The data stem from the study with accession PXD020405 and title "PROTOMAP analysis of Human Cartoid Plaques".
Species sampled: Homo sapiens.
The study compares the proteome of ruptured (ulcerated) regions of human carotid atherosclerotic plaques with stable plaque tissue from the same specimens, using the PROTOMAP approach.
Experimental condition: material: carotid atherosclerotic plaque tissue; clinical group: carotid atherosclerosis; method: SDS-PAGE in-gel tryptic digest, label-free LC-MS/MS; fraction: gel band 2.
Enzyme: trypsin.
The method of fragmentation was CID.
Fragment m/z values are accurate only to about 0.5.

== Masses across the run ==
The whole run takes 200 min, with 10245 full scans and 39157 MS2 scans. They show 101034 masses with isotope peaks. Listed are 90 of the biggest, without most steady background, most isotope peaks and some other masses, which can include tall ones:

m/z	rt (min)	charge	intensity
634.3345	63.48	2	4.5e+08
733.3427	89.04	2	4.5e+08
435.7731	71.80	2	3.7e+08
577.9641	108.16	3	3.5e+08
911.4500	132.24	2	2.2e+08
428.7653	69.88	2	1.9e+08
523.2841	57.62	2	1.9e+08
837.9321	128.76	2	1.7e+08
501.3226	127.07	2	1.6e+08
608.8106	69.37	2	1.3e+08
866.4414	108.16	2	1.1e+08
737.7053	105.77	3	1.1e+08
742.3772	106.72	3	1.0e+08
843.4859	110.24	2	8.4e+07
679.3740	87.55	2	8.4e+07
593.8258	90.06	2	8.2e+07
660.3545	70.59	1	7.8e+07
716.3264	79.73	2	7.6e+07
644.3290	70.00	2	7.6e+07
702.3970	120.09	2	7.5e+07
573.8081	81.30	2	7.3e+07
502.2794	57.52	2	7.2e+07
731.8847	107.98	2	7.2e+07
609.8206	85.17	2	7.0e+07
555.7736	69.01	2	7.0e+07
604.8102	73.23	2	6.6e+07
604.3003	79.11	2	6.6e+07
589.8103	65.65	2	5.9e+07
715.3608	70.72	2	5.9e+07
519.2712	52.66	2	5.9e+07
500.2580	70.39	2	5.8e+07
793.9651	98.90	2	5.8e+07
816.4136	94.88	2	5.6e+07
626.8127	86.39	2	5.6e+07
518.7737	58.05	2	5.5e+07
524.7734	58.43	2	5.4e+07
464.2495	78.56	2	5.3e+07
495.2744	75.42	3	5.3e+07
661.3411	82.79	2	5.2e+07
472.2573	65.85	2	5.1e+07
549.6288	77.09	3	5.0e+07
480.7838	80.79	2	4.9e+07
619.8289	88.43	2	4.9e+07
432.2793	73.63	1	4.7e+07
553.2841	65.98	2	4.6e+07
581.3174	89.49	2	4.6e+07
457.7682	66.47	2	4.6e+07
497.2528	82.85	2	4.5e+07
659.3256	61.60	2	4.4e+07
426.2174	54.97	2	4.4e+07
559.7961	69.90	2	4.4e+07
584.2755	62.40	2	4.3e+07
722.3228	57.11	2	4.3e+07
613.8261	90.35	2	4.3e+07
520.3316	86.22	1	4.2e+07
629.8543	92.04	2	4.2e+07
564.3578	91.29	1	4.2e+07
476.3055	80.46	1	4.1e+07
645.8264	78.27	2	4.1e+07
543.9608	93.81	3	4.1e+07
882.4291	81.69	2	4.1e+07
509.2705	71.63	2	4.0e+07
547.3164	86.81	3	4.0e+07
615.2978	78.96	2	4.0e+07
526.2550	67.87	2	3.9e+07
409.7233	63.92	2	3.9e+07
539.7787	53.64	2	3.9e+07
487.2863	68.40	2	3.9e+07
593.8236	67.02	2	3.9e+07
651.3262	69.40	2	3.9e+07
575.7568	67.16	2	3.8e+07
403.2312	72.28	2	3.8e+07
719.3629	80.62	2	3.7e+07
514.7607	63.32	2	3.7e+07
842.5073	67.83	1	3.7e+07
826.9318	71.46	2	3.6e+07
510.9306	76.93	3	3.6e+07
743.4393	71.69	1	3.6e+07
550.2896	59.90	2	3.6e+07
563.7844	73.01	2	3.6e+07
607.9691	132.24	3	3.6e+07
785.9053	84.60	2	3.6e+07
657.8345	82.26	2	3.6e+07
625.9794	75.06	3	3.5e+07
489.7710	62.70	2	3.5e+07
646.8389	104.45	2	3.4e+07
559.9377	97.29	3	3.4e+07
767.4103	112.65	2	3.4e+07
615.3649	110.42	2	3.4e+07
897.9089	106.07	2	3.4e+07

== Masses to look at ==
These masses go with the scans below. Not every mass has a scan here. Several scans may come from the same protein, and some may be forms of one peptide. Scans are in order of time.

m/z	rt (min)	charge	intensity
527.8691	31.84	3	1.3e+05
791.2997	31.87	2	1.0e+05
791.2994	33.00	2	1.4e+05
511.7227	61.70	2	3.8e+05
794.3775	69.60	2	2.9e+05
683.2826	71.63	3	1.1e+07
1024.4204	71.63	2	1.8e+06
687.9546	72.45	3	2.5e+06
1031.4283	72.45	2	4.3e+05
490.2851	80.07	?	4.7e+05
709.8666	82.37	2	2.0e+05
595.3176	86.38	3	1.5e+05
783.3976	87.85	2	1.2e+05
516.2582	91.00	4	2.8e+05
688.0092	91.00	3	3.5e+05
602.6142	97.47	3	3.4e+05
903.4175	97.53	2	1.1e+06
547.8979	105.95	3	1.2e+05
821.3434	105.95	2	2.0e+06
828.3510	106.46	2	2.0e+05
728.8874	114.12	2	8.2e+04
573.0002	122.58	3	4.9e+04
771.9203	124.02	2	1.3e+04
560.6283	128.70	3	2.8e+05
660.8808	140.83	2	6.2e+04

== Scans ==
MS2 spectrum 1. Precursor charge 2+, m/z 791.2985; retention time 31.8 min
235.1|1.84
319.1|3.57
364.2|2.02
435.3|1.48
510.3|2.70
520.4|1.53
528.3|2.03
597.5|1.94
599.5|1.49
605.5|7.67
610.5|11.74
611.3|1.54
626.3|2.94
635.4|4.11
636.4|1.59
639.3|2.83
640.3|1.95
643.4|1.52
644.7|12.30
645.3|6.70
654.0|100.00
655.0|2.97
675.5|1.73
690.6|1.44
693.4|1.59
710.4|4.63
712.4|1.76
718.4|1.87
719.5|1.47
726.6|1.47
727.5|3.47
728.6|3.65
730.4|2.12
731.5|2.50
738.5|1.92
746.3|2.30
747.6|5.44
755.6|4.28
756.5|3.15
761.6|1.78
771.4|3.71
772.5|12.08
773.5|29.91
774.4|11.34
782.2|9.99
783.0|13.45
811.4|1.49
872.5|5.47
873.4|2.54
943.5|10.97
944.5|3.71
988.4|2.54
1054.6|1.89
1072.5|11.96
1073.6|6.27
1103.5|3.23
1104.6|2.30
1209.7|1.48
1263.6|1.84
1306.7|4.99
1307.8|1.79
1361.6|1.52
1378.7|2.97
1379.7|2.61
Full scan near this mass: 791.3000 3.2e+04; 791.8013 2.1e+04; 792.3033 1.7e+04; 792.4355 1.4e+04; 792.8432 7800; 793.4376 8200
Peptide candidates:
1. C(cam)DPHEATC(pam)YDDGK (90%)
Protein: Fibronectin (FN1, P02751)
Explained peaks: y11++ at 654.0; y9+ at 1072.5; y8+ at 943.5; prec-H2O++ at 782.2; y10++ at 605.5; y9+ 13C at 1073.6; y7+ at 872.5; y11+ at 1306.7; b6+ at 710.4; y6+ at 771.4; y8+ 13C at 944.5; y3+ at 319.1; b11+ at 1378.7; b5+ at 639.3; b4+ at 510.3; b11+ 13C at 1379.7; y7+ 13C at 873.4; y11+ 13C at 1307.8; b7+ at 811.4

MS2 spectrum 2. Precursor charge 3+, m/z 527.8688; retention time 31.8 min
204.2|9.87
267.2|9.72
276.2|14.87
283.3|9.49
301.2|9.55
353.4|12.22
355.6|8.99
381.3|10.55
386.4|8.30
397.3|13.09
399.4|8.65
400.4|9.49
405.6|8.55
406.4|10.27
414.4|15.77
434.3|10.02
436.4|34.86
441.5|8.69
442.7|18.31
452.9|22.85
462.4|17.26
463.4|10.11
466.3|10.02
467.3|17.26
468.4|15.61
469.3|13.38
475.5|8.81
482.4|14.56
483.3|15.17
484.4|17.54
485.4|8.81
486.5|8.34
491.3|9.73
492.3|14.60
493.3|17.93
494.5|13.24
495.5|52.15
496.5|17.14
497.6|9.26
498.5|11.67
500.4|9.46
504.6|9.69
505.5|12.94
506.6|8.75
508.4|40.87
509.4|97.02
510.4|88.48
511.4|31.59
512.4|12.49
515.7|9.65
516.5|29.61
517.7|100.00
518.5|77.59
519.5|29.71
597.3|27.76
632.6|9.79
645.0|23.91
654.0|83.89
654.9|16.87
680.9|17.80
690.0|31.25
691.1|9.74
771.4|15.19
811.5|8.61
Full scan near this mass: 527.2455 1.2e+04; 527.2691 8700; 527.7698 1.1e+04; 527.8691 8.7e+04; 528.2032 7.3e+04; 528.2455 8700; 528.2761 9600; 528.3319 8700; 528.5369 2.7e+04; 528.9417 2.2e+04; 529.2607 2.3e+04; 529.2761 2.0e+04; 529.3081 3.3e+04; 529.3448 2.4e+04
Peptide candidates:
1. C(cam)DPHEATC(pam)YDDGK (90%)
Protein: Fibronectin (FN1, P02751)
Explained peaks: y11++ at 654.0; y11+++ or y7++ at 436.4; b11++ at 690.0; y5+ at 597.3; b8++ at 493.3; y6+ at 771.4; b2+ at 276.2; b7++ at 406.4; y4+ at 434.3; y2+ at 204.2; b6++ at 355.6; y6++ at 386.4

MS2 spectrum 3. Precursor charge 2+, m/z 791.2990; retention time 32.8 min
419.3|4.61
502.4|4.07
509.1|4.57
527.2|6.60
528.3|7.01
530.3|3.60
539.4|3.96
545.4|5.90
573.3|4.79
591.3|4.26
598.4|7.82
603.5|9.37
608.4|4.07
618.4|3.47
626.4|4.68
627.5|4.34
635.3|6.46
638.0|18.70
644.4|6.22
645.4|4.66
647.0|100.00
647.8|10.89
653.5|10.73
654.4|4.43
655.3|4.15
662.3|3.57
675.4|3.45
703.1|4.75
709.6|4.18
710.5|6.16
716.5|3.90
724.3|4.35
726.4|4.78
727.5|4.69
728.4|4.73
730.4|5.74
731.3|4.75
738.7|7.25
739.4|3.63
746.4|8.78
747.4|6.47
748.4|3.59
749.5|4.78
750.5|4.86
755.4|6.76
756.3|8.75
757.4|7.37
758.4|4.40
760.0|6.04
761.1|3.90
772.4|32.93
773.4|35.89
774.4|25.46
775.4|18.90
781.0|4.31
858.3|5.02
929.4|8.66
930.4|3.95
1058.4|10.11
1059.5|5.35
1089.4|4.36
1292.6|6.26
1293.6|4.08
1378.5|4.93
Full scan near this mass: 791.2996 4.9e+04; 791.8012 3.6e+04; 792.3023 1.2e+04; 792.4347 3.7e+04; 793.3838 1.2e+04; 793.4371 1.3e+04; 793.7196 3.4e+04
Peptide candidates: no peptide assigned

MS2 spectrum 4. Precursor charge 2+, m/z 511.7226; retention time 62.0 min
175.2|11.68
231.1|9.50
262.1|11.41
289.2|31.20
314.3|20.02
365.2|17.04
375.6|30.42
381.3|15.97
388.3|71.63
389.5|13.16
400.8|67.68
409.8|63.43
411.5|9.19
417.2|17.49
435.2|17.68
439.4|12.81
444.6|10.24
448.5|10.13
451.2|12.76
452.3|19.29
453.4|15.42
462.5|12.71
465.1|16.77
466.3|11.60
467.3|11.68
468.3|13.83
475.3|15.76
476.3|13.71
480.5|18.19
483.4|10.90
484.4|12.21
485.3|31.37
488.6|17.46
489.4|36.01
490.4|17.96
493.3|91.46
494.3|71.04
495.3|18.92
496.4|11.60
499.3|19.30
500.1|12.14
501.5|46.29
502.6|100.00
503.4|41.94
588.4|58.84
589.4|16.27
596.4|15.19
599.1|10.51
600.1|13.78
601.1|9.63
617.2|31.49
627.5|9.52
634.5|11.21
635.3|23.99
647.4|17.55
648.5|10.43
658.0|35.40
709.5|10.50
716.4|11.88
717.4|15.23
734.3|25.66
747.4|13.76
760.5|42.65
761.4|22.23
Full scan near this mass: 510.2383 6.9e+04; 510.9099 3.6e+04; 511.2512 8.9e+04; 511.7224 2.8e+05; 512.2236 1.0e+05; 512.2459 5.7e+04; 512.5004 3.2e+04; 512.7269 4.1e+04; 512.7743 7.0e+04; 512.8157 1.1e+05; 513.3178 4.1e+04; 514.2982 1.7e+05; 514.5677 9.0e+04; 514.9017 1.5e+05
Peptide candidates:
1. M(ox)GGLEPC(cam)SR (98%)
Protein: TYRO protein tyrosine kinase-binding protein (TYROBP, O43914)
Explained peaks: prec-H2O++ at 502.6; y7++ at 409.8; y1+ at 175.2; b3+ or y2+ at 262.1

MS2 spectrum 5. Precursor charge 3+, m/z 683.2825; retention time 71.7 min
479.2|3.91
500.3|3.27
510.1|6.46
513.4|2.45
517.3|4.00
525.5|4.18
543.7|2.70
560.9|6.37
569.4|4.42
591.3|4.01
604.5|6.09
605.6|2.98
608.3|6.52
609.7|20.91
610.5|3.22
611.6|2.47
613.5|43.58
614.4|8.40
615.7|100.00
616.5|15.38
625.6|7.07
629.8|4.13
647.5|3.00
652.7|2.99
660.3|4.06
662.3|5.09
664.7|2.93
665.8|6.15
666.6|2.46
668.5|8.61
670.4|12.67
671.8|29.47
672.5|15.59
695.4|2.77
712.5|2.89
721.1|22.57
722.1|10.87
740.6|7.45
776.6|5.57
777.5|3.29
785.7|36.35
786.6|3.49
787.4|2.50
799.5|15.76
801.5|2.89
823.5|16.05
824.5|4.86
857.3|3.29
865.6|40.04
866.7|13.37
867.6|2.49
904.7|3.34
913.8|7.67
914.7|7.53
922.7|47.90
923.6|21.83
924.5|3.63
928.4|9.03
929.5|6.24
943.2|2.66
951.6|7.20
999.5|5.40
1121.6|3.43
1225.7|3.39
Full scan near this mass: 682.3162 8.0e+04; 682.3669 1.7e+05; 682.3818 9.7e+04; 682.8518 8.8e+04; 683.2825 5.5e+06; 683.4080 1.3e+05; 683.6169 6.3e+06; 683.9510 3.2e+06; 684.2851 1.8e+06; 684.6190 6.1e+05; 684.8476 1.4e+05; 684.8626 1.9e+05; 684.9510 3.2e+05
Peptide candidates:
1. GFNC(cam)ESKPEAEETC(cam)FDK (99%)
Protein: Fibronectin (FN1, P02751)
Explained peaks: y15+++ at 615.7; y15++ at 922.7; y10++ at 613.5; y14++ at 865.6; y13++ at 785.7; y12++ at 721.1; b7+ at 823.5; y6+ at 799.5; y5+ at 670.4; y7+ at 928.4; y11-H2O++ at 668.5; b13++ at 740.6; b16++ at 951.6; b5+ at 608.3; b10++ at 560.9; y7+ 13C at 929.5; y8+ at 999.5; b7+ 13C at 824.5; y4+ at 569.4; b9++ at 525.5; b5-NH3+ at 591.3; b4+ at 479.2; y10+ at 1225.7; y8++ at 500.3; b6+ at 695.4

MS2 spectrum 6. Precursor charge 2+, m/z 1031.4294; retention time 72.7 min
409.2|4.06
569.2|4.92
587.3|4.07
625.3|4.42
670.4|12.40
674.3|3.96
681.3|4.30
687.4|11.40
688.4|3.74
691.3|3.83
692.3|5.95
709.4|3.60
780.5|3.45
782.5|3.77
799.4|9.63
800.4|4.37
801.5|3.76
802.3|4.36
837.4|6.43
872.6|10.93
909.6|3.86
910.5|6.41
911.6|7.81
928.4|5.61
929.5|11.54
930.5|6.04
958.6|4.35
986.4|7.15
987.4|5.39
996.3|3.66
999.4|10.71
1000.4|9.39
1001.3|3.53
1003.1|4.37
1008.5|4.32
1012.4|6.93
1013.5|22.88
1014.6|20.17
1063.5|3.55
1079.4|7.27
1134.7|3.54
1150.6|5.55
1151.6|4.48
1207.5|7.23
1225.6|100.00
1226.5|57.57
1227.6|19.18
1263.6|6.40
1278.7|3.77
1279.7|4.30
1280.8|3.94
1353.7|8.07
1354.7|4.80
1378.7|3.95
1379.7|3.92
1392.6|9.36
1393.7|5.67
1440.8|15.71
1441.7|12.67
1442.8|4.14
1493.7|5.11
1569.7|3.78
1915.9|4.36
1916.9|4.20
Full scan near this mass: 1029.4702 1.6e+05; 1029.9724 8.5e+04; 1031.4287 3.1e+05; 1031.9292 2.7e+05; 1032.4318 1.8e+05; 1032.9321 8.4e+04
Relative to scan 5, the neutral mass is about 14.02 Da heavier. Shared peaks include scan 5's y4+, y5+, y6+, y7+, y8+ and y10+. Shifted by that mass, divided by the ion's charge: scan 5's b6+ to 709.4, b7+ to 837.4, y14++ to 872.6, y15++ to 929.5.
Peptide candidates:
1. GFNC(pam)ESKPEAEETC(cam)FDK (90%)
Protein: Fibronectin (FN1, P02751)
Explained peaks: y10+ at 1225.6; y10+ 13C at 1226.5; y12+ at 1440.8; y12+ 13C at 1441.7; y5+ at 670.4; y15++ at 929.5; y14++ at 872.6; y8+ at 999.4; y6+ at 799.4; b12+ at 1392.6; y11+ at 1353.7; y10-H2O+ at 1207.5; b7+ at 837.4; b11+ at 1263.6; b6-NH3+ at 692.3; b12+ 13C at 1393.7; y7+ at 928.4; b13+ at 1493.7; y4+ at 569.2; y11+ 13C at 1354.7; y6+ 13C at 800.4; y16++ at 1003.1; b16+ at 1915.9; a6+ at 681.3; b16+ 13C at 1916.9; y3+ at 409.2; b6-H2O+ at 691.3; y13+ at 1569.7; y6-NH3+ at 782.5; b6+ at 709.4; b9+ at 1063.5; b10+ at 1134.7

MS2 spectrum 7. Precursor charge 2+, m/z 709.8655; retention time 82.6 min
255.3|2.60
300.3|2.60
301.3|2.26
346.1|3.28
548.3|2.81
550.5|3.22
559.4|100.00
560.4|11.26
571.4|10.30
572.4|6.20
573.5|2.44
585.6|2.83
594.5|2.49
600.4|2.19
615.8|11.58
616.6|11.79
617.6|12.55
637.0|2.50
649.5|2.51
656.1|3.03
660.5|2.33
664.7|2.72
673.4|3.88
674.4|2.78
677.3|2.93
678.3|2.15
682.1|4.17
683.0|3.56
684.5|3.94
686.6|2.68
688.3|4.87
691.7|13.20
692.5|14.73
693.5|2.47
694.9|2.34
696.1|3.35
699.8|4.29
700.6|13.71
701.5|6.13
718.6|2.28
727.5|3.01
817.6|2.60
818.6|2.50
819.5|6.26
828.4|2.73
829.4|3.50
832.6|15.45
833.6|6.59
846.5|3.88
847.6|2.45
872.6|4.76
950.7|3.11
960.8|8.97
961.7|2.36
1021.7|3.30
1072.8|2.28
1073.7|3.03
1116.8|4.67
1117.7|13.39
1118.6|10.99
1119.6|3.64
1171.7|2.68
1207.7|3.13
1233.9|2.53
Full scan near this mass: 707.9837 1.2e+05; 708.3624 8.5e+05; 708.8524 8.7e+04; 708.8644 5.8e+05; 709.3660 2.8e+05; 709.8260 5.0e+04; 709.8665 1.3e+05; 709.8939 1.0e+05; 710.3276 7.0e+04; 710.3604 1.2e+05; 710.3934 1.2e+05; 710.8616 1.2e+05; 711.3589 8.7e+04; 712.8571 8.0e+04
Peptide candidates:
1. (ac)-DSTLTASEIRQR (90%)
Protein: Alanine--tRNA ligase, cytoplasmic (AARS1, P49588)
Explained peaks: y8+ at 960.8; b10+ at 1116.8; y5-NH3+ at 684.5; b8-H2O+ at 829.4; b3+ at 346.1; y9+ at 1073.7; y8+ 13C at 961.7; b7+ at 718.6

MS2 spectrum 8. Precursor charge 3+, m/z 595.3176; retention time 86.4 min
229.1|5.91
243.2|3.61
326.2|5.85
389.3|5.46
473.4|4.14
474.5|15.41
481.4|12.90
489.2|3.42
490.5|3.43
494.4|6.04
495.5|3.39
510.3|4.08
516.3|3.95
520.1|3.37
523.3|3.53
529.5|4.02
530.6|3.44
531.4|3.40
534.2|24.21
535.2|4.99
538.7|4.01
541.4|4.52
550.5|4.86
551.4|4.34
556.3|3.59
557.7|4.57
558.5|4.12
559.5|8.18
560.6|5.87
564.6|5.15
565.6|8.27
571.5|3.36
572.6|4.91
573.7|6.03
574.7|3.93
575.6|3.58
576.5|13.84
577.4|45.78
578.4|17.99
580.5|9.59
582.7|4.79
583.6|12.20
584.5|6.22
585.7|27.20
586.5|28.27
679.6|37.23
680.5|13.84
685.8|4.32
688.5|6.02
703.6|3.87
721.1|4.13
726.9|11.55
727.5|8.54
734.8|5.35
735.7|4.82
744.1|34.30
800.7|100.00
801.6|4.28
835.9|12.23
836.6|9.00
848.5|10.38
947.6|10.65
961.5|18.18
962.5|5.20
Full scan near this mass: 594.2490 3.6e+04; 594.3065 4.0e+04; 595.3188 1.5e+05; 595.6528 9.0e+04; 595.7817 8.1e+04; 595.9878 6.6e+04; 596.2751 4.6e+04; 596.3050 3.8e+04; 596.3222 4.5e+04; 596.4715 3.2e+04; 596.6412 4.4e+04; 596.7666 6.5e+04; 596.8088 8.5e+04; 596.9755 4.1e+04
Peptide candidates: no peptide assigned

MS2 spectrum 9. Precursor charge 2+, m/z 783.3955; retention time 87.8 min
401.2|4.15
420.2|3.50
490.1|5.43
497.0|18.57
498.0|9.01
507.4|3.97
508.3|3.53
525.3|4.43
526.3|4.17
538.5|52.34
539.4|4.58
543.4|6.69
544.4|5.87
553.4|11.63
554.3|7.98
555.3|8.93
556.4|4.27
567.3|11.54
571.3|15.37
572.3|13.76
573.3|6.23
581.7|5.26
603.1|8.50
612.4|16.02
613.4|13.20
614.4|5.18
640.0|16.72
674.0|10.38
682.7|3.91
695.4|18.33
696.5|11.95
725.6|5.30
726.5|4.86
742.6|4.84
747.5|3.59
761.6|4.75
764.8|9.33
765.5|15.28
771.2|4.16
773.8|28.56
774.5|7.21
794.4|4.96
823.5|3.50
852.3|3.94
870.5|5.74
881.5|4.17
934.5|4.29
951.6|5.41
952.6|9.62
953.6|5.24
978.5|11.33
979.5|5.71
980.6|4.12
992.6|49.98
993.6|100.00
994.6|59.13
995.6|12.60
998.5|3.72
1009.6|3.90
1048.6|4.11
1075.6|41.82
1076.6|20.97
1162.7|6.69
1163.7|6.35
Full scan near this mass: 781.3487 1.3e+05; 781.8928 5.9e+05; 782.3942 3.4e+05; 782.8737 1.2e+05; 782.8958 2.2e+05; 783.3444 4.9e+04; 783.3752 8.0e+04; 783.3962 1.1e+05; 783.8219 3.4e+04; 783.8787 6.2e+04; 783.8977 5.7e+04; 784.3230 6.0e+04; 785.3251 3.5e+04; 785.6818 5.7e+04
Peptide candidates:
1. QC(cam)LGLLSRFGGSDR (90%)
Protein: Nuclear pore complex protein Nup205 (NUP205, Q92621)
Explained peaks: y9+ at 994.6; b9++ at 538.5; b9+ at 1075.6; b9+ 13C at 1076.6; y9+ 13C at 995.6; b5-NH3+ at 555.3; y7+ at 794.4; b5-NH3+ 13C at 556.4; y8+ at 881.5

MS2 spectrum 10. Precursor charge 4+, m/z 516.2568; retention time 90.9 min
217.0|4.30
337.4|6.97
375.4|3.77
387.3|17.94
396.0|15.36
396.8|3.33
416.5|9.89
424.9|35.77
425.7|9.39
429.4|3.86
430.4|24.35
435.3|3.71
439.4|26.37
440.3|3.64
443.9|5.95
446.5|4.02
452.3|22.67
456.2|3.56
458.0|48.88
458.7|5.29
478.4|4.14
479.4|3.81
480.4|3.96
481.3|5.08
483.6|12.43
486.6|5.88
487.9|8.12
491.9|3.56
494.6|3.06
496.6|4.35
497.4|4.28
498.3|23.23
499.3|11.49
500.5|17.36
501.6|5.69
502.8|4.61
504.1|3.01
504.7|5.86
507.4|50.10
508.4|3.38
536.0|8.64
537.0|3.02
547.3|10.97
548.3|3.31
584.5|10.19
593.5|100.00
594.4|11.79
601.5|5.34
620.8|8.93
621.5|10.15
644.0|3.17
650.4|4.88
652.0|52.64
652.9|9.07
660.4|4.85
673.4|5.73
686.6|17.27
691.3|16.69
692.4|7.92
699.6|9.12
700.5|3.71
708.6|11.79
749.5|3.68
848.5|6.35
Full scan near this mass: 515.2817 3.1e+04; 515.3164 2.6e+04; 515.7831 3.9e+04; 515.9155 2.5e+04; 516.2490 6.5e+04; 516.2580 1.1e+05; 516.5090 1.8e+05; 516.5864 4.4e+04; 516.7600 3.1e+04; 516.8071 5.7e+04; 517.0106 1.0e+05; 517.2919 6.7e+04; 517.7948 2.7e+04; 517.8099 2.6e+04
Peptide candidates:
1. GGSPHSPAWN(deam)GYTPLHIAAK (95%)
Protein: Ankyrin-1 (ANK1, P16157)
Explained peaks: y11++ at 593.5; y9++ at 507.4; y12+++ at 458.0; b9++ at 439.4; y12++ at 686.6; b8+ at 691.3; y11+++ at 396.0; y11-H2O++ at 584.5; y10++ at 536.0; b10-H2O++ at 487.9; b8+ 13C at 692.4; b8-H2O+ at 673.4; y7+ at 749.5

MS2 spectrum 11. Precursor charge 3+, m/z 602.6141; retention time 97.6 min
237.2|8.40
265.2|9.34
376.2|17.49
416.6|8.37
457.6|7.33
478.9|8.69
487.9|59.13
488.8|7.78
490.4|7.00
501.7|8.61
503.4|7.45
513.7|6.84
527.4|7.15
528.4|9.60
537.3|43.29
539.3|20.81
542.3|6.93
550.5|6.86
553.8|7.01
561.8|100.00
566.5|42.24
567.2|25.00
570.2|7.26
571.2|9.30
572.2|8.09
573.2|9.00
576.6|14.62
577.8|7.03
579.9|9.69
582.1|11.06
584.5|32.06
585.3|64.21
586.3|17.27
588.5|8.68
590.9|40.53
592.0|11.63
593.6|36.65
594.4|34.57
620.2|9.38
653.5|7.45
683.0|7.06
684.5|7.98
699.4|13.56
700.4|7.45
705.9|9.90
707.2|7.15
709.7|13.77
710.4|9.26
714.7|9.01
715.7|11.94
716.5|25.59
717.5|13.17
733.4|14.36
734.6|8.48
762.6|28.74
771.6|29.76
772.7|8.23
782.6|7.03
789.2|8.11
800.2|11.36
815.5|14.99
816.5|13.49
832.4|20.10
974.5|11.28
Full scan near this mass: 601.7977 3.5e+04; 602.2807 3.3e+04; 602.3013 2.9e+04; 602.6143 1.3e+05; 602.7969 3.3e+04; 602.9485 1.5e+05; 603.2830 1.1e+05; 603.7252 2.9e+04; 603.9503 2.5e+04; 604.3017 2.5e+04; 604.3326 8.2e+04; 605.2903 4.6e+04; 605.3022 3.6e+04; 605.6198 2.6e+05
Peptide candidates:
1. TYLGNALVC(pam)TC(cam)YGGSR (90%)
Protein: Fibronectin (FN1, P02751)
Explained peaks: y8++ at 487.9; y9++ at 537.3; y10++ at 593.6; y14++ at 771.6; y5+ at 539.3; b8+ at 832.4; y4+ at 376.2; b7+ at 733.4; y6+ at 699.4; y7+ at 800.2; y8+ at 974.5; b2+ at 265.2; y13++ at 714.7; b7+ 13C at 734.6; a2+ at 237.2; y6+ 13C at 700.4

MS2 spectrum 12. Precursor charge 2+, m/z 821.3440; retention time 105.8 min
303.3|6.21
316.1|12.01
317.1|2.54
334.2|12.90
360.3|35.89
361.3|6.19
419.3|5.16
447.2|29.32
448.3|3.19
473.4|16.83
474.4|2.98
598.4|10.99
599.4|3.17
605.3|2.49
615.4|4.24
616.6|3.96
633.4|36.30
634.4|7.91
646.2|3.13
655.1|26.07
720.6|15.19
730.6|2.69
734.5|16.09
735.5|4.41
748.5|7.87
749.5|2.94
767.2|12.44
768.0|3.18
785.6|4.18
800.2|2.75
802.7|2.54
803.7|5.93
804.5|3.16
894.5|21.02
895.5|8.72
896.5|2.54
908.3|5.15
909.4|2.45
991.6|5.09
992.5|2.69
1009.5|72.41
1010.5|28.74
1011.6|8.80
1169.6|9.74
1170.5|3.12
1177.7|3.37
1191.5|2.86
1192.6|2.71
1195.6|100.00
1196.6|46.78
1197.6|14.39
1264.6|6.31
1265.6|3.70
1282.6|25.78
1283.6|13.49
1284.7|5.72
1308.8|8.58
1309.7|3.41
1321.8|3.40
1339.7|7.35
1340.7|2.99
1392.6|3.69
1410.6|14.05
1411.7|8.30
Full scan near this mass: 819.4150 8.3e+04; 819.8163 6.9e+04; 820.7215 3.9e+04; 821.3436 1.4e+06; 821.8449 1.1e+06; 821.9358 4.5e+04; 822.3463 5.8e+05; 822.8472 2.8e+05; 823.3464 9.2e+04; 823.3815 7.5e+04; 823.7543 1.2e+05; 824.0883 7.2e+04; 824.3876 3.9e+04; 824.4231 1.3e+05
Peptide candidates:
1. DSMIWDC(cam)TC(cam)IGAGR (99%)
Protein: Fibronectin (FN1, P02751)
Explained peaks: y10+ at 1195.6; y9+ at 1009.5; y10+ 13C at 1196.6; y6+ or b5+ at 633.4; y4+ at 360.3; b4+ at 447.2; y9+ 13C at 1010.5; y11++ at 655.1; b10+ at 1282.6; y8+ at 894.5; y5+ at 473.4; y7+ at 734.5; y12++ at 720.6; b12+ at 1410.6; b10+ 13C at 1283.6; b3+ at 334.2; b3-H2O+ at 316.1; y10++ at 598.4; b9+ at 1169.6; y8+ 13C at 895.5; y11+ at 1308.8; b12+ 13C at 1411.7; b6+ at 748.5; b11+ at 1339.7; b10-H2O+ at 1264.6; y3+ at 303.3; y4+ 13C at 361.3; a4+ at 419.3; b7+ at 908.3; y7+ 13C at 735.5; b5-H2O+ at 615.4; b12-H2O+ at 1392.6; y11+ 13C at 1309.7; y10-H2O+ at 1177.7; b4+ 13C at 448.3; b9+ 13C at 1170.5; b11+ 13C at 1340.7; y5+ 13C at 474.4; b6+ 13C at 749.5; a5+ at 605.3; b7+ 13C at 909.4

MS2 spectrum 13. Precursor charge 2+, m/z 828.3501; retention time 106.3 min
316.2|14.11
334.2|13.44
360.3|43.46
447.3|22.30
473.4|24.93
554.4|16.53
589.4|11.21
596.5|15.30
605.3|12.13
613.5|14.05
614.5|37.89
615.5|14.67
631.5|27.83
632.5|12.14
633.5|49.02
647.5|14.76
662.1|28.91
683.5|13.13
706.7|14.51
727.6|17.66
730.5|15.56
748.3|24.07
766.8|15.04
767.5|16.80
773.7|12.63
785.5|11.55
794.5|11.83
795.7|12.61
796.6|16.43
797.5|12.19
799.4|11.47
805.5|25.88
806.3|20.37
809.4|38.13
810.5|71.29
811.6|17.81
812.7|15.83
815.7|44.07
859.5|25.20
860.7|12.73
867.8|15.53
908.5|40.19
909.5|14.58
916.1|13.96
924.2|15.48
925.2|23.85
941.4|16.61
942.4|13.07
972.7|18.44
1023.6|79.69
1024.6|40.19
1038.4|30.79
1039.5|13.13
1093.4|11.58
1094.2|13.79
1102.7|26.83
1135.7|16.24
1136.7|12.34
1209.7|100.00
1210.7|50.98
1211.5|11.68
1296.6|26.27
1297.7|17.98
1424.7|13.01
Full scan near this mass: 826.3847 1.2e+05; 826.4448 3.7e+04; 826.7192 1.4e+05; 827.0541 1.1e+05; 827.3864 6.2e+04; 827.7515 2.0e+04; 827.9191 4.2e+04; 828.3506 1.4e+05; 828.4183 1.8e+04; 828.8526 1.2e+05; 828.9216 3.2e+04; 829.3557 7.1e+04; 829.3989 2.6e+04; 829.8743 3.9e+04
Relative to scan 12, this peptide measures about 14.01 Da heavier. Shared peaks include that scan's b3+, b4+, y4+ and y5+. Shifted by that mass: that scan's b10+ to 1296.6, b12+ to 1424.7, y8+ to 908.5, y9+ to 1023.6, y10+ to 1209.7.
Peptide candidates:
1. DSMIWDC(cam)TC(pam)IGAGR (90%)
Protein: Fibronectin (FN1, P02751)
Explained peaks: y10+ at 1209.7; y9+ at 1023.6; y10+ 13C at 1210.7; b5+ at 633.5; y4+ at 360.3; y8+ at 908.5; y9+ 13C at 1024.6; y11++ at 662.1; b10+ at 1296.6; y5+ at 473.4; b6+ or y7+ at 748.3; b4+ at 447.3; b10+ 13C at 1297.7; y12++ at 727.6; b6-H2O+ or y7-H2O+ at 730.5; y6+ at 647.5; y8+ 13C at 909.5; b3-H2O+ at 316.2; b3+ at 334.2; b12+ at 1424.7; a5+ or y10++ at 605.3

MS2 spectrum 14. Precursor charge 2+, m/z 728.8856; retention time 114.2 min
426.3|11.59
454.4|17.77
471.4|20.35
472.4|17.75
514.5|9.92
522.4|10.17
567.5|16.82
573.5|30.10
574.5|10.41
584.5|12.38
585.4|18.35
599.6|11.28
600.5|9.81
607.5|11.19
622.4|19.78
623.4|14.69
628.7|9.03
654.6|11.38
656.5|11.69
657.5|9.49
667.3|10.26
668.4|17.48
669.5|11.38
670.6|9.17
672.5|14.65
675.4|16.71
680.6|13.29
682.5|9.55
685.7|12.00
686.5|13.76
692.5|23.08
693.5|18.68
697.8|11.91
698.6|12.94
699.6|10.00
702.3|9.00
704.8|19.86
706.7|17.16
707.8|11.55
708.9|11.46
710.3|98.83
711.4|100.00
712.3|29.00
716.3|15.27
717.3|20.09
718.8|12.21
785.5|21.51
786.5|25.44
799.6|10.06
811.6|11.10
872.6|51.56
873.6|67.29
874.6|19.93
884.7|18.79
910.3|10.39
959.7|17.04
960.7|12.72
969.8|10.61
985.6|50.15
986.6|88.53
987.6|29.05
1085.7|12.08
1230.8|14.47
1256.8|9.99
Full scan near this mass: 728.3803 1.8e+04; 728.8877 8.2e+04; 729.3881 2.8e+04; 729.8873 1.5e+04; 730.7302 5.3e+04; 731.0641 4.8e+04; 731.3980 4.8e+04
Peptide candidates:
1. LSGNVLSYTFQ(deam)VK (85%)
Protein: Complement component C7 (C7, P10643)
Explained peaks: y8+ at 986.6; y7+ at 873.6; y8+ 13C at 987.6; y6+ at 786.5; b5+ at 471.4; y7+ 13C at 874.6; b5-NH3+ at 454.4; b6-NH3+ at 567.5; y12++ at 672.5; b6+ at 584.5; y9+ at 1085.7; y4+ at 522.4; y11+ at 1256.8

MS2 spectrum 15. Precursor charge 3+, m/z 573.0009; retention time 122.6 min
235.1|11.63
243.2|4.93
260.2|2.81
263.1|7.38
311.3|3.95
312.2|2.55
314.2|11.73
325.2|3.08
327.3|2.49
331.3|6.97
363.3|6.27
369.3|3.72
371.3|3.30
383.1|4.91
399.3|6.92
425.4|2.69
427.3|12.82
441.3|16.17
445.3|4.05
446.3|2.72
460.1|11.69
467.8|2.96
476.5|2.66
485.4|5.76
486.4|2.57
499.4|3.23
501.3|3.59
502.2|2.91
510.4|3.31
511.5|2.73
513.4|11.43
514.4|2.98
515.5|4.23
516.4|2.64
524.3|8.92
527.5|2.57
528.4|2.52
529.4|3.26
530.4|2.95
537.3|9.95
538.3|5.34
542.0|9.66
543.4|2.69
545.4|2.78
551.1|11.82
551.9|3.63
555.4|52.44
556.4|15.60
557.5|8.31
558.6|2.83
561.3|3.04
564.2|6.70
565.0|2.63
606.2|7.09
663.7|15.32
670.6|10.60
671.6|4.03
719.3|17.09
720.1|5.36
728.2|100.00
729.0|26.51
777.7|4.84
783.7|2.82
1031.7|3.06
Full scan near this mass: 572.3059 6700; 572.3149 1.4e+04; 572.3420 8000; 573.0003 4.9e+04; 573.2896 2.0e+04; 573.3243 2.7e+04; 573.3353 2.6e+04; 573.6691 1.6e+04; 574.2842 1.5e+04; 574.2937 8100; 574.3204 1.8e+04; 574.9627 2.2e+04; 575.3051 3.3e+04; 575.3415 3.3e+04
Peptide candidates:
1. YVEDGKNQLLLALLK (99%)
Protein: Phosphatidylinositol 3,4,5-trisphosphate-dependent Rac exchanger 1 protein (PREX1, Q8TCU6)
Explained peaks: y13++ at 728.2; y13-H2O++ or y13-NH3++ at 719.3; y12++ at 663.7; y4-NH3+ at 427.3; a2+ at 235.1; y9++ at 513.4; y6+ at 670.6; b9++ at 524.3; b2+ at 263.1; y11++ at 606.2; b5+ at 564.2; y6+ 13C at 671.6; b8++ at 467.8; y7+ at 783.7; y2+ at 260.2

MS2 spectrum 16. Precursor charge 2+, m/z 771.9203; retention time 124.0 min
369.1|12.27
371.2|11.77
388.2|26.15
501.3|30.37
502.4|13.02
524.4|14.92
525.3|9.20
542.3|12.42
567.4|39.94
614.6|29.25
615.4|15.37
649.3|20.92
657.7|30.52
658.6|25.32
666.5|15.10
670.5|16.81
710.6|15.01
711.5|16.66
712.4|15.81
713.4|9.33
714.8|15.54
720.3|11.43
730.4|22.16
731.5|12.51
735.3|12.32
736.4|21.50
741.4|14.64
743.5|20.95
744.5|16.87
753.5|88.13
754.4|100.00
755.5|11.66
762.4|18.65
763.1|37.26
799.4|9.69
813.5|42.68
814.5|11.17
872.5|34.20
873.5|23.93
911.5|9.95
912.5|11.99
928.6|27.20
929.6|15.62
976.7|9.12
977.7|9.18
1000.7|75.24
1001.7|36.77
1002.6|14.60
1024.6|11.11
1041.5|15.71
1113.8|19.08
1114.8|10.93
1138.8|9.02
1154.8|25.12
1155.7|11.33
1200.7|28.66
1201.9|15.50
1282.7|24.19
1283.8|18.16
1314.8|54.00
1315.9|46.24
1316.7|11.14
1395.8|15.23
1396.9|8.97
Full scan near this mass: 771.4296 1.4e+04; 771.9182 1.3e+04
Peptide candidates:
1. NINSLQEELLQ(deam)LK (55%)
2. NINSLQ(deam)EELLQLK (5%)
These differ only in where the modification sits.
Protein: GRIP and coiled-coil domain-containing protein 2 (GCC2, Q8IWJ2), if the peptide is right
Explained peaks for the first candidate: y11+ at 1315.9; prec-H2O++ at 763.1; y8+ at 1001.7; y8++ at 501.3; b8+ at 928.6; b10+ at 1154.8; y7+ at 873.5; y6+ at 744.5; b6+ at 670.5; b9+ at 1041.5; b8+ 13C at 929.6; b5-H2O+ at 524.4; y8+ 13C at 1002.6; y4+ at 502.4; b5+ at 542.3; y3-H2O+ at 371.2; b10+ 13C at 1155.7; y11+ 13C at 1316.7; b9-NH3+ at 1024.6; b8-NH3+ at 911.5; b7+ at 799.4

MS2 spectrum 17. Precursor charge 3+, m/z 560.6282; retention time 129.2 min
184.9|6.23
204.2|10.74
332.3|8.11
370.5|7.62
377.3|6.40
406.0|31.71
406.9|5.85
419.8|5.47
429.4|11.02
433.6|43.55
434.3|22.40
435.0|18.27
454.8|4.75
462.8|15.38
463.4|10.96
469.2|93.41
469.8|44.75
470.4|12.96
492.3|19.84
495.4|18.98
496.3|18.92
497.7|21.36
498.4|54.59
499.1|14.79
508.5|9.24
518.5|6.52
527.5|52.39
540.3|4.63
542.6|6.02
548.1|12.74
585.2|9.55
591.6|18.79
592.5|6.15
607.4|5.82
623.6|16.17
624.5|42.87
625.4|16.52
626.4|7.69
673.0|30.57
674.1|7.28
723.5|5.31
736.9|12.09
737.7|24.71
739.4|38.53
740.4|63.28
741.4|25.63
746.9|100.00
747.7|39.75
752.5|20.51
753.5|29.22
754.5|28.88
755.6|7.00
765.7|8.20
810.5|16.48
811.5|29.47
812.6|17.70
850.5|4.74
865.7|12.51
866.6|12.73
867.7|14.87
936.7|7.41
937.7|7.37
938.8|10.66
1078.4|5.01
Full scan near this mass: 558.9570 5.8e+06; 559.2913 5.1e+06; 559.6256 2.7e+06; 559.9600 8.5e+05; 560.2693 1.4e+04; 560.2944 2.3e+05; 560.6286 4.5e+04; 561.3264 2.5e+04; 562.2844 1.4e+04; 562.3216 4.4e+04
Peptide candidates:
1. GAPGFRGPAGPNGIPGEK selected as M+1 (25%)
Protein: Collagen alpha-1(III) chain (COL3A1, P02461), if the peptide is right
Explained peaks: b8+ at 740.4; y8+ or b9+ at 811.5; b8+ 13C at 741.4; y9++ or b10++ at 435.0; b8-NH3+ at 723.5; b12++ at 540.3

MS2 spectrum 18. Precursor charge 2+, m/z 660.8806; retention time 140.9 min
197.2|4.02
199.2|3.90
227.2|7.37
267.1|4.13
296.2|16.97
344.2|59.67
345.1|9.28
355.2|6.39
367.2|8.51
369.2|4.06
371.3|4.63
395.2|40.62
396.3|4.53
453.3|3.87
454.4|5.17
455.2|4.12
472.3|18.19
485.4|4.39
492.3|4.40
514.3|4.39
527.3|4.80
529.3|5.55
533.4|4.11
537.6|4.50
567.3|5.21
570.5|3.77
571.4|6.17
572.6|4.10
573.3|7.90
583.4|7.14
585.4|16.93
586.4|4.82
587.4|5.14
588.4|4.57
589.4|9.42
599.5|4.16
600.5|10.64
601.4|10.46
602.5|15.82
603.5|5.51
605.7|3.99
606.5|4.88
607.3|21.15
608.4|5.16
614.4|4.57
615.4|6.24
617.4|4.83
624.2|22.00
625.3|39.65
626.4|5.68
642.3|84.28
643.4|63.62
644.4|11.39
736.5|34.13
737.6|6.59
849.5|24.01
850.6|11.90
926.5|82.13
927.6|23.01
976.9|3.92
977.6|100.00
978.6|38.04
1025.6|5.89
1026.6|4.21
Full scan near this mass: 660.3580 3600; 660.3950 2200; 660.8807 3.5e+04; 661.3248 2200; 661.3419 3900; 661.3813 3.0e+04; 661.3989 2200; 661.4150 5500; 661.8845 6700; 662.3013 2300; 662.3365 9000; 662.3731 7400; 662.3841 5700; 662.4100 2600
Peptide candidates: no peptide assigned

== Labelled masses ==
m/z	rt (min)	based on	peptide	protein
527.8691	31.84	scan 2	C(cam)DPHEATC(pam)YDDGK	FN1
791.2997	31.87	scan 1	C(cam)DPHEATC(pam)YDDGK	FN1
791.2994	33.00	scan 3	unlabelled	-
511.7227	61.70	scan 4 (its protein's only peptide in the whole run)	M(ox)GGLEPC(cam)SR	TYROBP (rests on one peptide)
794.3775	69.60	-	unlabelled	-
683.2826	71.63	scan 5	GFNC(cam)ESKPEAEETC(cam)FDK	FN1
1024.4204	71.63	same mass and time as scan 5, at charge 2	GFNC(cam)ESKPEAEETC(cam)FDK	FN1
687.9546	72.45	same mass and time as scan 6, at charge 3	GFNC(pam)ESKPEAEETC(cam)FDK	FN1
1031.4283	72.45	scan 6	GFNC(pam)ESKPEAEETC(cam)FDK	FN1
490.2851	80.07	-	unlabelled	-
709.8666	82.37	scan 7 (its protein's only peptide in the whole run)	(ac)-DSTLTASEIRQR	AARS1 (rests on one peptide)
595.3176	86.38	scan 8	unlabelled	-
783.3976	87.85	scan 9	QC(cam)LGLLSRFGGSDR	NUP205
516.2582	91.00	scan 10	GGSPHSPAWN(deam)GYTPLHIAAK	ANK1
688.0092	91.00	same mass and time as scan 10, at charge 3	GGSPHSPAWN(deam)GYTPLHIAAK	ANK1
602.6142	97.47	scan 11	TYLGNALVC(pam)TC(cam)YGGSR	FN1
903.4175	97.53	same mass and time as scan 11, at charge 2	TYLGNALVC(pam)TC(cam)YGGSR	FN1
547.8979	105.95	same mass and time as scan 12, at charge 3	DSMIWDC(cam)TC(cam)IGAGR	FN1
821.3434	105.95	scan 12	DSMIWDC(cam)TC(cam)IGAGR	FN1
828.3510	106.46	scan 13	DSMIWDC(cam)TC(pam)IGAGR	FN1
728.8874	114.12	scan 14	LSGNVLSYTFQ(deam)VK	C7
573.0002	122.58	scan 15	YVEDGKNQLLLALLK	PREX1
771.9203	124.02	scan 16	NINSLQEELLQ(deam)LK (uncertain)	GCC2, if the peptide is right
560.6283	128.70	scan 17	GAPGFRGPAGPNGIPGEK selected as M+1 (only a guess)	COL3A1, if the peptide is right
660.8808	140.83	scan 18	unlabelled	-

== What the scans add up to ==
- Scans 1, 2, 5, 6, 11, 12 and 13: 4 peptides of Fibronectin (FN1, P02751). These scans cover residues 68-100, 117-130 and 2379-2391 of its 2477 residues.